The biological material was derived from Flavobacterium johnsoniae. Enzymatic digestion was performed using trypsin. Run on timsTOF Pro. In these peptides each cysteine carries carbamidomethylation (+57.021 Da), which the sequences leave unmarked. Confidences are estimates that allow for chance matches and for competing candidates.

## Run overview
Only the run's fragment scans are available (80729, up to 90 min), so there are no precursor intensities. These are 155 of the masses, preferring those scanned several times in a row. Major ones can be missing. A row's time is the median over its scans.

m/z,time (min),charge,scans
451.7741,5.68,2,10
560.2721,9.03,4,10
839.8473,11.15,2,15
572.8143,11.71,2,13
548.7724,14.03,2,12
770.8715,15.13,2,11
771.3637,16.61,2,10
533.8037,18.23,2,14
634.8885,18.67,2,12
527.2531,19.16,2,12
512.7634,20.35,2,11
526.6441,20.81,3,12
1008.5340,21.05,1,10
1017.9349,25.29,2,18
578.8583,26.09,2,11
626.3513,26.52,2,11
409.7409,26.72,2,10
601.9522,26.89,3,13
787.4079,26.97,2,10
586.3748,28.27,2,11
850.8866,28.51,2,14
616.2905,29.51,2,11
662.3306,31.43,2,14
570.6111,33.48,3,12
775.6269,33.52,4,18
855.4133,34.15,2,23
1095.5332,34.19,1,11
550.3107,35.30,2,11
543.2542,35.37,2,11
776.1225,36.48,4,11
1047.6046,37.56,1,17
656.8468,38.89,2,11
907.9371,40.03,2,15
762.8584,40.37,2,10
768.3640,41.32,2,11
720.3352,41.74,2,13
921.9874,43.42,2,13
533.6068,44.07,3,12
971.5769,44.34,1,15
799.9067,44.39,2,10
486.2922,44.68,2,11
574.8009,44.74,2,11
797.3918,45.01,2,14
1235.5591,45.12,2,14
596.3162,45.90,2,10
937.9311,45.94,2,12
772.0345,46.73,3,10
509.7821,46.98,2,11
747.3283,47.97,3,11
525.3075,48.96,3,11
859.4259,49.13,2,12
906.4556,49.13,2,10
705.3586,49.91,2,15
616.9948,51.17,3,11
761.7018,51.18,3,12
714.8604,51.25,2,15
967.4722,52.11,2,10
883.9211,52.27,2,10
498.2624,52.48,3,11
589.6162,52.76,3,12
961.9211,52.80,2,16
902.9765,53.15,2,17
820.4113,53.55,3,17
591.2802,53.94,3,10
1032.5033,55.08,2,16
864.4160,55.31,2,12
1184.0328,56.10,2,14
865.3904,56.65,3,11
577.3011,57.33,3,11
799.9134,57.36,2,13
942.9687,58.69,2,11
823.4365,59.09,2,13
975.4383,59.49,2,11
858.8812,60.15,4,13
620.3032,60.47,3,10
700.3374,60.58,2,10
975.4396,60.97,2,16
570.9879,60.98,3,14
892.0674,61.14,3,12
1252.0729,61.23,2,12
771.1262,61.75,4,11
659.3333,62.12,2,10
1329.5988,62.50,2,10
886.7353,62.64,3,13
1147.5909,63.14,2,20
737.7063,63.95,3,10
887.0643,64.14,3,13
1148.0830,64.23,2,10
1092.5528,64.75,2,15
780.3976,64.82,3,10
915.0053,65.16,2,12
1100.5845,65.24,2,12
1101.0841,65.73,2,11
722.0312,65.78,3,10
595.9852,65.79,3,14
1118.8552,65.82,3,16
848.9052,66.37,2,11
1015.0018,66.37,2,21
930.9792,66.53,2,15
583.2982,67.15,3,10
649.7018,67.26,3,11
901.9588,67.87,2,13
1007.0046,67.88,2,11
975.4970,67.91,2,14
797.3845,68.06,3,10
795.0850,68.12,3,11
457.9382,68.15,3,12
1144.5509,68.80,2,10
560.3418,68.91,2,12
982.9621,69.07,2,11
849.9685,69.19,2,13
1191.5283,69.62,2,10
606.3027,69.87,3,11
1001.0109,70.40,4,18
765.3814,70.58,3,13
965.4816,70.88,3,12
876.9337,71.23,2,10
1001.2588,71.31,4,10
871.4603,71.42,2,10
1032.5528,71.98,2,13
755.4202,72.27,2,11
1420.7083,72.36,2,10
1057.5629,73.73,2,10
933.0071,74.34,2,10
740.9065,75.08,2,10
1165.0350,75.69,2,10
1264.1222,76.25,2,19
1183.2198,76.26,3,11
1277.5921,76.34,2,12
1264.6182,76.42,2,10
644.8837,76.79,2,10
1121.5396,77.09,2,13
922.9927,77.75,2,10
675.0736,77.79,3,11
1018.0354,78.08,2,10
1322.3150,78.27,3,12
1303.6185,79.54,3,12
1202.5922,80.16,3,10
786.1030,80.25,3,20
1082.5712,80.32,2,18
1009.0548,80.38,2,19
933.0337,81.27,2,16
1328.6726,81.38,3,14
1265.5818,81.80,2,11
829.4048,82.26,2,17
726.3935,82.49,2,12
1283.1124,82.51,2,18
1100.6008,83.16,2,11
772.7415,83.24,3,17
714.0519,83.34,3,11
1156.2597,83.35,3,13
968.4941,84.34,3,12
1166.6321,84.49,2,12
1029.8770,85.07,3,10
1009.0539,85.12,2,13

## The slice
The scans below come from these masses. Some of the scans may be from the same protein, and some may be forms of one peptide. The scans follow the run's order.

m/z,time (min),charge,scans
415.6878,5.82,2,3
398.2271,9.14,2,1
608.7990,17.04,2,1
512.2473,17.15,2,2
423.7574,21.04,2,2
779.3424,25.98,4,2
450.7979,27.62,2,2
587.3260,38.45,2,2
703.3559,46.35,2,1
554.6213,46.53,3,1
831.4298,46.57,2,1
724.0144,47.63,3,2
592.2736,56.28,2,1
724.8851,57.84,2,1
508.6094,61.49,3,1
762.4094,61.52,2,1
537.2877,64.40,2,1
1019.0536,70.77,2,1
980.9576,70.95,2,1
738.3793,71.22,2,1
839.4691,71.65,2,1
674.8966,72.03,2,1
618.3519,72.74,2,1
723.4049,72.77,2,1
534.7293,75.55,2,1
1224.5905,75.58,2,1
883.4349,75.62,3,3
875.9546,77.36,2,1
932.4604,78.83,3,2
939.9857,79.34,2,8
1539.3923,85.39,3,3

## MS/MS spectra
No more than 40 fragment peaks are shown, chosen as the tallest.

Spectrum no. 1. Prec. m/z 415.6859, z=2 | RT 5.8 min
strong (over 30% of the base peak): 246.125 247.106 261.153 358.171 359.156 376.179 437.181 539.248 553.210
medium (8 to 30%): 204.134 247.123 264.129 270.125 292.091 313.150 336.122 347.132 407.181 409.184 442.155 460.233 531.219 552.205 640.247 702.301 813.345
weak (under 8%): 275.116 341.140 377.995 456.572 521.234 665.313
Best candidate: QDGDPNGK
Assignment confidence: 90%
Source protein: Uncharacterized protein (Fjoh_4991, A5F9Y1)
Annotated peaks:
mz,ion
204.13,y2
702.30,y7

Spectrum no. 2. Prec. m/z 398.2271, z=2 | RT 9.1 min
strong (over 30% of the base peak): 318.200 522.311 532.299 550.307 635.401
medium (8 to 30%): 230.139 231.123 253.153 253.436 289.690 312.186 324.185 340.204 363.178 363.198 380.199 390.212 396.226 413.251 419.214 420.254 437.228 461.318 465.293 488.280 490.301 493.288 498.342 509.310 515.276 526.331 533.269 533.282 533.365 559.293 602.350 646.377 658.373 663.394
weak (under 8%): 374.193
Best candidate: HKNLGLN
Assignment confidence: 80%
Source protein: Transporter (SAMN05444388_102590, A0A1M5JLB0), if the peptide is right
Annotated peaks:
mz,ion
380.20,b3
493.29,b4
550.31,b5
663.39,b6
363.18,b3-NH3
532.30,b5-H2O
533.28,b5-NH3
646.38,b6-NH3
465.29,a4
522.31,a5
635.40,a6
413.25,internal-KNLG

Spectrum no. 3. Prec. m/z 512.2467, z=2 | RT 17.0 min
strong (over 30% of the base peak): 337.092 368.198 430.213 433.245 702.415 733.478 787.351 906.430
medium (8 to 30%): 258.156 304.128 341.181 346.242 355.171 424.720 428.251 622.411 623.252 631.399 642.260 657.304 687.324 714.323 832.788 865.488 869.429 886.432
Best candidate: HVTFGDGYK
Assignment confidence: 99%
Source protein: Protein-L-isoaspartate O-methyltransferase (pcm, A5FEA5)
Annotated peaks:
mz,ion
787.35,y7
886.43,y8
657.30,b6
714.32,b7

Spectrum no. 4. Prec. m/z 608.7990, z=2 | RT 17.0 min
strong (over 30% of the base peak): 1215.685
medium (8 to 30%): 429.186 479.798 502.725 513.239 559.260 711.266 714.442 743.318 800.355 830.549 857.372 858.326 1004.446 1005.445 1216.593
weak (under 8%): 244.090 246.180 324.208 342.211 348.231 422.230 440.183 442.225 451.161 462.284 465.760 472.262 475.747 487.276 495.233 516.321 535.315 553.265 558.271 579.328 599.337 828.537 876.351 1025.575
Best candidate: VIFGGETNHDK
Assignment confidence: 99%
Source protein: Aldehyde dehydrogenase (SAMN05444388_102244, A0A1M6XF34)
Annotated peaks:
mz,ion
513.24,y4
743.32,y6
800.36,y7
857.37,y8
429.19,y8++
1004.45,y9
502.73,y9++
559.26,y10++
495.23,y4-H2O
342.21,b3-H2O
1216.59,precursor
244.09,internal-GGE
1005.45,y9 iso1

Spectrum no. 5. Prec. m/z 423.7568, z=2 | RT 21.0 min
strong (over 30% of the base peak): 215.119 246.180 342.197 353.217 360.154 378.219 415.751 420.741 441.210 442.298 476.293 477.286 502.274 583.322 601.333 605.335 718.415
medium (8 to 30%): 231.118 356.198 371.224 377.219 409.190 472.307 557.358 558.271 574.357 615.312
Best candidate: KLEVMVK
Assignment confidence: 99%
Source protein: Transcription termination/antitermination protein NusG (nusG, A0A1M5U8Q4)
Annotated peaks:
mz,ion
246.18,y2
377.22,y3
476.29,y4
605.34,y5
718.42,y6
371.22,b3
601.33,b5
353.22,b3-H2O
583.32,b5-H2O
342.20,b6-NH3++

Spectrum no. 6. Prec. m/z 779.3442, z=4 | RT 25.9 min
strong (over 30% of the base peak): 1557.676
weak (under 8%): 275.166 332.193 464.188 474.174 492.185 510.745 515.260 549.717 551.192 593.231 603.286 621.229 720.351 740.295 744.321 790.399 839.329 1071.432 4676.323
Best candidate: no peptide assigned

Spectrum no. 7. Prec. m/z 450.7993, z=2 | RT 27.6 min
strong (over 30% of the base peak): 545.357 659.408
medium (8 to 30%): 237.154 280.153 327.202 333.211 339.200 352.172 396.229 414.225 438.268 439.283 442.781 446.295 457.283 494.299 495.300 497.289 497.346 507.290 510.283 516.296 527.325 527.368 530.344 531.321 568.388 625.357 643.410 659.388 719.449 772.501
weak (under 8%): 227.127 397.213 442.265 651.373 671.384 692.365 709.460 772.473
Best candidate: KINVLSVK
Assignment confidence: 99%
Source protein: Phosphate ABC transporter substrate-binding protein, PhoT family (SAMN05444388_1118, A0A1M7ESP7)
Annotated peaks:
mz,ion
333.21,y3
446.30,y4
545.36,y5
659.41,y6
772.50,y7
568.39,b5
339.20,b3-NH3
438.27,b4-NH3
327.20,internal-INV

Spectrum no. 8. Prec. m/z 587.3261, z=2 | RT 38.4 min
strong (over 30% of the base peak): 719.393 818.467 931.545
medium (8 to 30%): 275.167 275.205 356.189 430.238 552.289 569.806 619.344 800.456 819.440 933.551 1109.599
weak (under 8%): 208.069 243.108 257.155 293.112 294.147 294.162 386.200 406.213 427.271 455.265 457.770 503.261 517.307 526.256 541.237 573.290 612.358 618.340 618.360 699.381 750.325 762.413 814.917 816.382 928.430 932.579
Best candidate: NQLVTTLEQK
Assignment confidence: 99%
Source protein: Protein-L-isoaspartate O-methyltransferase (pcm, A5FEA5)
Annotated peaks:
mz,ion
275.17,y2
517.31,y4
618.34,y5
719.39,y6
818.47,y7
931.55,y8
243.11,b2
356.19,b3
455.27,b4
386.20,y3-H2O
800.46,y7-H2O
457.77,y8-NH3++

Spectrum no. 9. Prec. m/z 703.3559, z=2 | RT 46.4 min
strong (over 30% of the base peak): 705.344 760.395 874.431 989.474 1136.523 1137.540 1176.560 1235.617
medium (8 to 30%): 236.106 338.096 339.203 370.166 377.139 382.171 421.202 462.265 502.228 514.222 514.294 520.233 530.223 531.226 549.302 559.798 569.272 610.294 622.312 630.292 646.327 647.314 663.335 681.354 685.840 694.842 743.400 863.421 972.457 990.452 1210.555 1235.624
Best candidate: GLVFDNPNSSTVR
Assignment confidence: 99%
Source protein: Phosphate ABC transporter substrate-binding protein, PhoT family (SAMN05444388_1118, A0A1M7ESP7)
Annotated peaks:
mz,ion
462.27,y4
549.30,y5
663.34,y6
760.40,y7
874.43,y8
989.47,y9
1136.52,y10
1235.62,y11
646.33,b6
972.46,y9-NH3
694.84,precursor-NH3++

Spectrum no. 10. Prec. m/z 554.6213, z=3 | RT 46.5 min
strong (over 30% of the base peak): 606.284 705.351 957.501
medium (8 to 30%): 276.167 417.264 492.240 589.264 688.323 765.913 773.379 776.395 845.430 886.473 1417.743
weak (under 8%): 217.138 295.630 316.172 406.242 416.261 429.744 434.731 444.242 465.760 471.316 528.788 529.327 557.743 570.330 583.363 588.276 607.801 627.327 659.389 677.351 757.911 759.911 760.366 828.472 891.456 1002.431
Best candidate: MLGKVDELAVNTDTR
Assignment confidence: 99%
Source protein: Transcription termination/antitermination protein NusG (nusG, A0A1M5U8Q4)
Annotated peaks:
mz,ion
276.17,y2
492.24,y4
606.28,y5
705.35,y6
776.40,y7
1417.74,y13
765.91,y14++
529.33,b5
773.38,b7
886.47,b8
957.50,b9
528.79,b10++
588.28,y5-H2O
589.26,y5-NH3
688.32,y6-NH3
607.80,y11-H2O++
627.33,b6-NH3
434.73,b8-H2O++
217.14,a2

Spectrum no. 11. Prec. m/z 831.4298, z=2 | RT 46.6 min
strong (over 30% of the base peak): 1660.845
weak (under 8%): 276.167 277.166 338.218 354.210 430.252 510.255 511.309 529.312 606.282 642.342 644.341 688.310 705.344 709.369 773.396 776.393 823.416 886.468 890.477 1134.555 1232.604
Same neutral mass as scan 10, at another charge and at about the same time. Shared peaks include scan 10's b7, b8, y2, y5, y6 and y7.
Best candidate: MLGKVDELAVNTDTR
Assignment confidence: 99%
Source protein: Transcription termination/antitermination protein NusG (nusG, A0A1M5U8Q4)
Annotated peaks:
mz,ion
276.17,y2
606.28,y5
705.34,y6
776.39,y7
1232.60,y11
709.37,y13++
430.25,b4
529.31,b5
644.34,b6
773.40,b7
886.47,b8
511.31,b5-H2O

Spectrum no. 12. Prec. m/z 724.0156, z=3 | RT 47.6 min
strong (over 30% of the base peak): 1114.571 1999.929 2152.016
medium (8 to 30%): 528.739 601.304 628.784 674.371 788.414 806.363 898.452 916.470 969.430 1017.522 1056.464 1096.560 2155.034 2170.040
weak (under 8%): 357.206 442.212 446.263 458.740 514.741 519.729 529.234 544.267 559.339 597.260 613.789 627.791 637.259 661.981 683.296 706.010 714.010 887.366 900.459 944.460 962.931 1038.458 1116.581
Best candidate: GLNDDKYYSPTQNDLAEVK
Assignment confidence: 99%
Source protein: Phosphate ABC transporter substrate-binding protein, PhoT family (SAMN05444388_1118, A0A1M7ESP7)
Annotated peaks:
mz,ion
446.26,y4
559.34,y5
674.37,y6
788.41,y7
916.47,y8
458.74,y8++
1017.52,y9
1114.57,y10
601.30,y11++
1999.93,y17
806.36,b7
969.43,b8
1056.46,b9
528.74,b9++
627.79,b11++
962.93,b17++
898.45,y8-H2O
1096.56,y10-H2O
1038.46,b9-H2O
519.73,b9-H2O++
683.30,b12-NH3++
2170.04,precursor

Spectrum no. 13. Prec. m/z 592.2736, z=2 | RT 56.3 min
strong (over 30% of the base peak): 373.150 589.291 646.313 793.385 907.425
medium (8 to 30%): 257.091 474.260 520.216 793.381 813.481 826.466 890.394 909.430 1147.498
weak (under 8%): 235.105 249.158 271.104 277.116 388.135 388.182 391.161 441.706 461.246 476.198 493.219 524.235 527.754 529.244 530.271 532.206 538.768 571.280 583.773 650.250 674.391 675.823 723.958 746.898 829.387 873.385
Best candidate: EFNFGDGLER
Assignment confidence: 99%
Source protein: von Willebrand factor type A domain-containing protein (SAMN05444388_10793, A0A1M5QP23)
Annotated peaks:
mz,ion
474.26,y4
589.29,y5
646.31,y6
793.39,y7
907.43,y8
527.75,y9++
277.12,b2
391.16,b3
571.28,y5-H2O
890.39,y8-NH3
373.15,b3-H2O
520.22,b4-H2O

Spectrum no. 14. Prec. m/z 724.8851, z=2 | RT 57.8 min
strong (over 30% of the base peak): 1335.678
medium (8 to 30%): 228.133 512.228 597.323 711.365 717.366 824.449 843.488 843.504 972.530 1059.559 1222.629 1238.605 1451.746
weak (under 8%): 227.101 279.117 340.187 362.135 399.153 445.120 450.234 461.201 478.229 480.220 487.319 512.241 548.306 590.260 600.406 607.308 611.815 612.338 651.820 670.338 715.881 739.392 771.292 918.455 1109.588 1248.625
Best candidate: no peptide assigned
A peptide near this m/z would explain some peaks: INYSEENLNLIK, 2+, precursor 725.38. Ions: b2 228.13, b4 478.23, y5 600.41, y7 843.49, y8 972.53, y10 1222.63

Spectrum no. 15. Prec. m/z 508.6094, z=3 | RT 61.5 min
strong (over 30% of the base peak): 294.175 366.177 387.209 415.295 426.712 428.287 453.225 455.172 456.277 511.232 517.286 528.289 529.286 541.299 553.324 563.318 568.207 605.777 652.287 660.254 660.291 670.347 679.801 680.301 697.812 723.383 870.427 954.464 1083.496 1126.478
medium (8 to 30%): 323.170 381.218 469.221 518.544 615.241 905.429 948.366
Best candidate: VKDLPTENVFSFK
Assignment confidence: 99%
Source protein: Phosphate ABC transporter substrate-binding protein, PhoT family (SAMN05444388_1118, A0A1M7ESP7)
Annotated peaks:
mz,ion
294.18,y2
381.22,y3
528.29,y4
870.43,y7
456.28,b4
553.32,b5
723.38,y6-H2O
426.71,y7-H2O++
954.46,y8-NH3

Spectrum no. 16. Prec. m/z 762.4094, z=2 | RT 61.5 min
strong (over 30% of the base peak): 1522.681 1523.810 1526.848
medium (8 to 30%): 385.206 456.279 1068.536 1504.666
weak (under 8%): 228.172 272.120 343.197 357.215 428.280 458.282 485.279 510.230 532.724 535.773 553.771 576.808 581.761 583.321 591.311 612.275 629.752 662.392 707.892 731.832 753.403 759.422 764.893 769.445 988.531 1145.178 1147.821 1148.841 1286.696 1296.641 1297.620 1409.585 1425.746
Best candidate: VKDLPTENVFSFK
Assignment confidence: 90%
Source protein: Phosphate ABC transporter substrate-binding protein, PhoT family (SAMN05444388_1118, A0A1M7ESP7)
Annotated peaks:
mz,ion
1068.54,y9
591.31,y10++
1296.64,y11
228.17,b2
343.20,b3
456.28,b4
753.40,precursor-H2O++
1523.81,precursor

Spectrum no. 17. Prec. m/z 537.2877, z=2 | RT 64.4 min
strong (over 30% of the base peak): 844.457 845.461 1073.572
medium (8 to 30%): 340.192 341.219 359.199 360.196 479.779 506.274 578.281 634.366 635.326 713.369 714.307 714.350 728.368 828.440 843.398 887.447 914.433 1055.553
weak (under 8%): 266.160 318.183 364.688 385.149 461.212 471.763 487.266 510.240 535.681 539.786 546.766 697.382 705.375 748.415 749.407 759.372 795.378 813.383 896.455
Best candidate: none found

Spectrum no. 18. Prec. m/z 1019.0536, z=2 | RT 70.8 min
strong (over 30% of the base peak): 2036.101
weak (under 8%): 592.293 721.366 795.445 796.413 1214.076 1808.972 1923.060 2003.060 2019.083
Best candidate: NLGLNTTVNYILKTENTK isolated at M+1
Assignment confidence: 55%
Source protein: Transporter (SAMN05444388_102590, A0A1M5JLB0), if the peptide is right
Annotated peaks:
mz,ion
592.29,y5
1808.97,y16
795.45,b8-H2O
796.41,b8-NH3
2036.10,precursor

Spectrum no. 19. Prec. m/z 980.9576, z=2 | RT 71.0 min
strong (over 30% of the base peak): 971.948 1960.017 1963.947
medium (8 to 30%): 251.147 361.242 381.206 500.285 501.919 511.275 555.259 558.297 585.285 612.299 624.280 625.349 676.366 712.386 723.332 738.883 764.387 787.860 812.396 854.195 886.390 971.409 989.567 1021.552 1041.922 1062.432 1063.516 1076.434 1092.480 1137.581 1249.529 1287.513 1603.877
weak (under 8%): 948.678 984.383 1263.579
Best candidate: HLFLNSSFEDFAYQDK
Assignment confidence: 90%
Source protein: Protein-L-isoaspartate O-methyltransferase (pcm, A5FEA5)
Annotated peaks:
mz,ion
886.39,y7
1249.53,y10
251.15,b2
625.35,b5
712.39,b6
971.95,precursor-H2O++

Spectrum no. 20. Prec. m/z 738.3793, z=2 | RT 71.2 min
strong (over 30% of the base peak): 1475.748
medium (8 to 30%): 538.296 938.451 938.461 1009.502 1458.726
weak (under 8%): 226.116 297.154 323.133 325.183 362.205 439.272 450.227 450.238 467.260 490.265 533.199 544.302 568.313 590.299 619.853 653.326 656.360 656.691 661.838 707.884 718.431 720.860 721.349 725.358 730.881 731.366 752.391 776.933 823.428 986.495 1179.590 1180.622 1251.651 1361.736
Best candidate: PQAGLAGEVYQTNK
Assignment confidence: 99%
Source protein: Transporter (SAMN05444388_102590, A0A1M5JLB0)
Annotated peaks:
mz,ion
362.21,y3
490.27,y4
653.33,y5
752.39,y6
938.46,y8
1009.50,y9
1179.59,y11
590.30,y11++
226.12,b2
297.15,b3
467.26,b5
538.30,b6
823.43,b9
986.50,b10
450.24,b5-NH3
1475.75,precursor

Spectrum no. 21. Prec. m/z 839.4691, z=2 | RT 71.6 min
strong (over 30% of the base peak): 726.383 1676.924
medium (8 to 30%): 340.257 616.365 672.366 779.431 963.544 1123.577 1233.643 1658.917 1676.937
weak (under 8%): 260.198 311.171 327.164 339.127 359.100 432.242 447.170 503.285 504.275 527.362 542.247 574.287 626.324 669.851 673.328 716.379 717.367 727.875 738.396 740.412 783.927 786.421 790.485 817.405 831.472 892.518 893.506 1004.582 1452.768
Best candidate: IILSQCAIYLATSPK
Assignment confidence: 99%
Source protein: Replication-associated recombination protein A (SAMN05444388_103400, A0A1M5LAJ1)
Annotated peaks:
mz,ion
432.24,y4
503.29,y5
616.37,y6
779.43,y7
892.52,y8
963.54,y9
1123.58,y10
626.32,y11++
669.85,y12++
726.38,y13++
340.26,b3
786.42,b7
1233.64,y11-H2O
717.37,y13-H2O++

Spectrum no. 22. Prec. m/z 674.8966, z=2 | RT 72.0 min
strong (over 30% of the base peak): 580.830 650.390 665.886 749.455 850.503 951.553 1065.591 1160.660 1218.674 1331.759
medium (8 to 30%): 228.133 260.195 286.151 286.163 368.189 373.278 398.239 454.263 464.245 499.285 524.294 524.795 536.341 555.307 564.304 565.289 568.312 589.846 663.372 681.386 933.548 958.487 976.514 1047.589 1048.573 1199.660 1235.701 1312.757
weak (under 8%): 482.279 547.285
Best candidate: LGLNTTVNYILK
Assignment confidence: 99%
Source protein: Transporter (SAMN05444388_102590, A0A1M5JLB0)
Annotated peaks:
mz,ion
260.20,y2
373.28,y3
536.34,y4
650.39,y5
749.46,y6
850.50,y7
951.55,y8
1065.59,y9
589.85,y10++
1235.70,y11
398.24,b4
499.29,b5
976.51,b9
933.55,y8-H2O
1047.59,y9-H2O
1048.57,y9-NH3
524.29,y9-H2O++
524.80,y9-NH3++
1160.66,y10-H2O
580.83,y10-H2O++
1218.67,y11-NH3
681.39,b7-H2O
958.49,b9-H2O
665.89,precursor-H2O++
228.13,internal-LN

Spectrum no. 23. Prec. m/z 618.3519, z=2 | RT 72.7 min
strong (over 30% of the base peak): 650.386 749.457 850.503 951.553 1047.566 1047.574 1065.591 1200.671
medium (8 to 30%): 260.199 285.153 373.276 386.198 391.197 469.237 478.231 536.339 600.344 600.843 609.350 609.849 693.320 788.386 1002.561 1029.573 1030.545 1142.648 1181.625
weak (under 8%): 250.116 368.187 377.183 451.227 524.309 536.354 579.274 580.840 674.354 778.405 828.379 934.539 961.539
Compared with scan 22, the neutral mass is about 113.09 Da lighter. The peaks in common include that scan's y2, y3, y4, y5, y6, y7, y8 and y9. Shifted by that mass: scan 22's b4 to 285.15 (b3 here), b5 to 386.20 (b4 here).
Best candidate: GLNTTVNYILK
Assignment confidence: 99%
Source protein: Transporter (SAMN05444388_102590, A0A1M5JLB0)
Annotated peaks:
mz,ion
260.20,y2
373.28,y3
536.34,y4
650.39,y5
749.46,y6
850.50,y7
951.55,y8
1065.59,y9
285.15,b3
386.20,b4
934.54,y8-NH3
1047.57,y9-H2O
580.84,y10-H2O++
368.19,b4-H2O
469.24,b5-H2O
609.35,precursor-H2O++
609.85,precursor-NH3++
377.18,internal-VNY
391.20,internal-NYI
478.23,internal-TVNY

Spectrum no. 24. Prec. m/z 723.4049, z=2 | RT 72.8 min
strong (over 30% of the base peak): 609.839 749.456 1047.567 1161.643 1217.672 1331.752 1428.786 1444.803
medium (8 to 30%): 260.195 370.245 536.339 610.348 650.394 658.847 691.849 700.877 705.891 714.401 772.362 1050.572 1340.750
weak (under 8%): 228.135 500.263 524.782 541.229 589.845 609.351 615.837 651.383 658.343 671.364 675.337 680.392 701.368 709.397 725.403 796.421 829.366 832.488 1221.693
Compared with scan 22, this peptide measures about 97.02 Da heavier. Shared peaks include scan 22's y2, y4, y5 and y6.
Best candidate: NLGLN[Ammonia-loss]TTVNYILK
Assignment confidence: 70%
Source protein: Transporter (SAMN05444388_102590, A0A1M5JLB0), if the peptide is right
Annotated peaks:
mz,ion
260.20,y2
536.34,y4
650.39,y5
749.46,y6
524.78,y9++
1161.64,y10
609.84,y11++
1331.75,y12
228.14,b2
796.42,b8
832.49,y7-H2O
714.40,precursor-H2O++

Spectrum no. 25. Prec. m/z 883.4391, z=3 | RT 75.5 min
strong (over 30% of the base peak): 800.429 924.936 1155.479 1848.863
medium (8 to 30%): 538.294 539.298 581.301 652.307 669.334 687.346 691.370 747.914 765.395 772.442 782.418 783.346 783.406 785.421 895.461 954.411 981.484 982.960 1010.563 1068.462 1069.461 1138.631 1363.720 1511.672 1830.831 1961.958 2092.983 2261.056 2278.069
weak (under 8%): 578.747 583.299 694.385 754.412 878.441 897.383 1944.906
Best candidate: SIGINAMLPIQQNLSNGNMEANYR
Assignment confidence: 99%
Source protein: Transporter (SAMN05444388_102590, A0A1M5JLB0)
Annotated peaks:
mz,ion
652.31,y5
783.35,y6
897.38,y7
954.41,y8
1068.46,y9
1155.48,y10
1848.86,y16
924.94,y16++
1961.96,y17
981.48,y17++
2092.98,y18
2278.07,y20
687.35,b7
800.43,b8
1010.56,b10
1138.63,b11
1830.83,y16-H2O
1944.91,y17-NH3
2261.06,y20-NH3
538.29,b6-H2O
669.33,b7-H2O
782.42,b8-H2O
783.41,b8-NH3
1363.72,b13-NH3
772.44,a8
581.30,internal-PIQQN
694.39,internal-PIQQNL

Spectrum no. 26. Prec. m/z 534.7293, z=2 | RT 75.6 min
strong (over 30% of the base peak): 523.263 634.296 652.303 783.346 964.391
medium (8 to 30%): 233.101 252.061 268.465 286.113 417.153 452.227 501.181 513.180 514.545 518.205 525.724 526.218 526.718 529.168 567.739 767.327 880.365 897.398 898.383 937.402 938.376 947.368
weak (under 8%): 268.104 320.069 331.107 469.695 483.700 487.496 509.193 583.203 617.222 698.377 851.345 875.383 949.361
Against scan 25, the neutral mass is about 1579.85 Da lighter. The peaks in common include scan 25's y5, y6 and y7.
Best candidate: NGNMEANYR
Assignment confidence: 99%
Source protein: Transporter (SAMN05444388_102590, A0A1M5JLB0)
Annotated peaks:
mz,ion
452.23,y3
523.26,y4
652.30,y5
783.35,y6
897.40,y7
286.11,b3
417.15,b4
634.30,y5-H2O
880.37,y7-NH3
937.40,y8-NH3
268.10,b3-H2O
529.17,b5-NH3
525.72,precursor-H2O++
526.22,precursor-NH3++

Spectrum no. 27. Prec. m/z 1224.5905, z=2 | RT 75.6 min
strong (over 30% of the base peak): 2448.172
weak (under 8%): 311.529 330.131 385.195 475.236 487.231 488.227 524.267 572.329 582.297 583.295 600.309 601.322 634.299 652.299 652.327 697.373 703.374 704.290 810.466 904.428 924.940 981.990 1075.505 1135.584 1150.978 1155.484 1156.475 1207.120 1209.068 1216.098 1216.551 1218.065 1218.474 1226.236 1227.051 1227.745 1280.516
Against scan 25, this peptide measures about 200.13 Da lighter. The peaks in common include scan 25's y5, y10 and y16++. Moved by the same mass: that scan's b8 to 600.31 (b6 here).
Best candidate: GINAMLPIQQNLSNGNMEANYR
Assignment confidence: 90%
Source protein: Transporter (SAMN05444388_102590, A0A1M5JLB0)
Annotated peaks:
mz,ion
652.30,y5
1155.48,y10
924.94,y16++
487.23,b5
600.31,b6
697.37,b7
810.47,b8
634.30,y5-H2O
582.30,b6-H2O
583.30,b6-NH3
1216.10,precursor-NH3++
2448.17,precursor

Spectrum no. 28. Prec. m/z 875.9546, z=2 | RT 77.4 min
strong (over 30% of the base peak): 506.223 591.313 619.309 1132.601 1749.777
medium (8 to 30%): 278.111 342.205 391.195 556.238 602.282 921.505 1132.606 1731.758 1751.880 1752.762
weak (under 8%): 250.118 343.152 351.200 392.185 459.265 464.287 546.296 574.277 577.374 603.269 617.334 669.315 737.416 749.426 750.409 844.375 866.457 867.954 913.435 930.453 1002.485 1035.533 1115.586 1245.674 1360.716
Best candidate: YNLDLPNTAGDILFGK
Assignment confidence: 99%
Source protein: Transporter (SAMN05444388_102590, A0A1M5JLB0)
Annotated peaks:
mz,ion
351.20,y3
464.29,y4
577.37,y5
749.43,y7
921.51,y9
1035.53,y10
1132.60,y11
1245.67,y12
1360.72,y13
737.42,y14++
278.11,b2
391.20,b3
506.22,b4
619.31,b5
1002.49,b9
1115.59,y11-NH3
602.28,b5-NH3
913.44,b8-H2O
250.12,a2
591.31,a5
342.21,internal-LDL
556.24,internal-PNTAGD

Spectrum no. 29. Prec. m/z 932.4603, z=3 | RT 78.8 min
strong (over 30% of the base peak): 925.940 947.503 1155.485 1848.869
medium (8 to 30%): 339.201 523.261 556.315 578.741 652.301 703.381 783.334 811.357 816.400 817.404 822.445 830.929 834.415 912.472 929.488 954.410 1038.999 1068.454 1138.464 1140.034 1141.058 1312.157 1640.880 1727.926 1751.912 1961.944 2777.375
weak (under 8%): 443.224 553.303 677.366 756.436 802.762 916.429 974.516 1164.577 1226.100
Compared with scan 25, this peptide measures about 147.06 Da heavier. Shared peaks include that scan's y5, y6, y8, y9, y10, y16 and y17. Shifted by that mass: scan 25's b7 to 834.42 (b8 here), b8 to 947.50 (b9 here).
Best candidate: FSIGINAMLPIQQNLSNGNMEANYR
Assignment confidence: 90%
Source protein: Transporter (SAMN05444388_102590, A0A1M5JLB0)
Annotated peaks:
mz,ion
523.26,y4
652.30,y5
783.33,y6
954.41,y8
1068.45,y9
1155.49,y10
1848.87,y16
1961.94,y17
703.38,b7
834.42,b8
947.50,b9
1640.88,b15
1727.93,b16
1138.46,y10-NH3
811.36,y14-NH3++
916.43,y16-NH3++
816.40,b8-H2O
929.49,b9-H2O
339.20,internal-PIQ
443.22,internal-QNLS

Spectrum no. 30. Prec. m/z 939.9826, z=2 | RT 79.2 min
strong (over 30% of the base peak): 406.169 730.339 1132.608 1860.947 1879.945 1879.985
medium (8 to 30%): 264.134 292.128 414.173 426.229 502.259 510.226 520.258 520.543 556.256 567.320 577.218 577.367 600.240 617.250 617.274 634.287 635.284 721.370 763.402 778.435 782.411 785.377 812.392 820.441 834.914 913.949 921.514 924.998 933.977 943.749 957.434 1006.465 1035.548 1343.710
Compared with scan 28, the neutral mass is about 128.06 Da heavier. Recurring here: scan 28's y5, y9, y10 and y11. Moved by the same mass: that scan's b2 to 406.17 (b3 here), b4 to 634.29 (b5 here).
Best candidate: QYNLDLPNTAGDILFGK
Assignment confidence: 99%
Source protein: Transporter (SAMN05444388_102590, A0A1M5JLB0)
Annotated peaks:
mz,ion
577.37,y5
820.44,y8
921.51,y9
1035.55,y10
1132.61,y11
292.13,b2
406.17,b3
634.29,b5
1343.71,y13-NH3
617.25,b5-NH3
730.34,b6-NH3
264.13,a2

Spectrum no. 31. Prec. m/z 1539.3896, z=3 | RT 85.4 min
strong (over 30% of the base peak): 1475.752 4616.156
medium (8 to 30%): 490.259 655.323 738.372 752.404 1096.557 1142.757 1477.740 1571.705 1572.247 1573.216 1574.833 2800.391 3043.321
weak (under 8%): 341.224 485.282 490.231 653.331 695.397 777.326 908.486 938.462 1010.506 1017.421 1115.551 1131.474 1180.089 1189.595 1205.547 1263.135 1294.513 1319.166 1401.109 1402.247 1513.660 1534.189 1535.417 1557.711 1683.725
Relative to scan 20, the neutral mass is about 3140.40 Da heavier. Recurring here: that scan's y4, y5, y6 and y8.
Best candidate: NYQYGDQFNYAGTFFYLFNANDFQIVPQAGLAGEVYQTNK
Assignment confidence: 90%
Source protein: Transporter (SAMN05444388_102590, A0A1M5JLB0)
Annotated peaks:
mz,ion
490.26,y4
653.33,y5
752.40,y6
938.46,y8
1475.75,y14
738.37,y14++
1574.83,y15
908.49,y17++
1096.56,y20++
1319.17,y24++
2800.39,y25
1180.09,y22-H2O++
4616.16,precursor

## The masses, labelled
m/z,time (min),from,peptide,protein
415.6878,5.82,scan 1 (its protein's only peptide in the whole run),QDGDPNGK,Uncharacterized protein (A5F9Y1) (rests on one peptide)
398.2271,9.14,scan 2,HKNLGLN (uncertain),"Transporter (A0A1M5JLB0), if the peptide is right"
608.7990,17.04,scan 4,VIFGGETNHDK,Aldehyde dehydrogenase (A0A1M6XF34)
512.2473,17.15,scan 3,HVTFGDGYK,pcm
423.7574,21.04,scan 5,KLEVMVK,nusG
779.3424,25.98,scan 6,unknown,-
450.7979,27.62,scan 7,KINVLSVK,"Phosphate ABC transporter substrate-binding protein, PhoT family (A0A1M7ESP7)"
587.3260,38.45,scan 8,NQLVTTLEQK,pcm
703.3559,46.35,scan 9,GLVFDNPNSSTVR,"Phosphate ABC transporter substrate-binding protein, PhoT family (A0A1M7ESP7)"
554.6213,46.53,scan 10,MLGKVDELAVNTDTR,nusG
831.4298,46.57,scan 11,MLGKVDELAVNTDTR,nusG
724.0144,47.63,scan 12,GLNDDKYYSPTQNDLAEVK,"Phosphate ABC transporter substrate-binding protein, PhoT family (A0A1M7ESP7)"
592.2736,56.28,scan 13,EFNFGDGLER,von Willebrand factor type A domain-containing protein (A0A1M5QP23)
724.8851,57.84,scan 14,unknown,-
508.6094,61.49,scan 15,VKDLPTENVFSFK,"Phosphate ABC transporter substrate-binding protein, PhoT family (A0A1M7ESP7)"
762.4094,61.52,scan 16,VKDLPTENVFSFK,"Phosphate ABC transporter substrate-binding protein, PhoT family (A0A1M7ESP7)"
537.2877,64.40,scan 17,unknown,-
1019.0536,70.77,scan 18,NLGLNTTVNYILKTENTK isolated at M+1 (uncertain),"Transporter (A0A1M5JLB0), if the peptide is right"
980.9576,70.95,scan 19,HLFLNSSFEDFAYQDK,pcm
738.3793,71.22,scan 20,PQAGLAGEVYQTNK,Transporter (A0A1M5JLB0)
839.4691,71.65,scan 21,IILSQCAIYLATSPK,Replication-associated recombination protein A (A0A1M5LAJ1)
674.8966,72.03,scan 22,LGLNTTVNYILK,Transporter (A0A1M5JLB0)
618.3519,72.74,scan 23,GLNTTVNYILK,Transporter (A0A1M5JLB0)
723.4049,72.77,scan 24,NLGLN[Ammonia-loss]TTVNYILK (uncertain),"Transporter (A0A1M5JLB0), if the peptide is right"
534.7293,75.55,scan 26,NGNMEANYR,Transporter (A0A1M5JLB0)
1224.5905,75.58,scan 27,GINAMLPIQQNLSNGNMEANYR,Transporter (A0A1M5JLB0)
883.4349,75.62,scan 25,SIGINAMLPIQQNLSNGNMEANYR,Transporter (A0A1M5JLB0)
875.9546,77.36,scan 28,YNLDLPNTAGDILFGK,Transporter (A0A1M5JLB0)
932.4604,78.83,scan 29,FSIGINAMLPIQQNLSNGNMEANYR,Transporter (A0A1M5JLB0)
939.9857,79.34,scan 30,QYNLDLPNTAGDILFGK,Transporter (A0A1M5JLB0)
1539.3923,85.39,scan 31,NYQYGDQFNYAGTFFYLFNANDFQIVPQAGLAGEVYQTNK,Transporter (A0A1M5JLB0)

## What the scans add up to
- Scans 3, 8 and 19: 3 peptides of Protein-L-isoaspartate O-methyltransferase (pcm, A5FEA5). These scans cover residues 12-21, 38-53 and 131-139 of its 213 residues.
- Scans 5, 10 and 11: 2 peptides of Transcription termination/antitermination protein NusG (nusG, A0A1M5U8Q4). These scans cover residues 112-126 and 159-165 of its 183 residues.
- Scans 7, 9, 12, 15 and 16: 4 peptides of Phosphate ABC transporter substrate-binding protein, PhoT family (SAMN05444388_1118, A0A1M7ESP7). These scans cover residues 151-163, 171-183 and 220-246 of its 307 residues.
- Scans 20, 22, 23, 25, 26, 27, 28, 29, 30 and 31: 10 peptides of Transporter (SAMN05444388_102590, A0A1M5JLB0). These scans cover residues 203-214, 220-276 and 286-310 of its 319 residues. Scans 2, 18 and 24 may belong here too.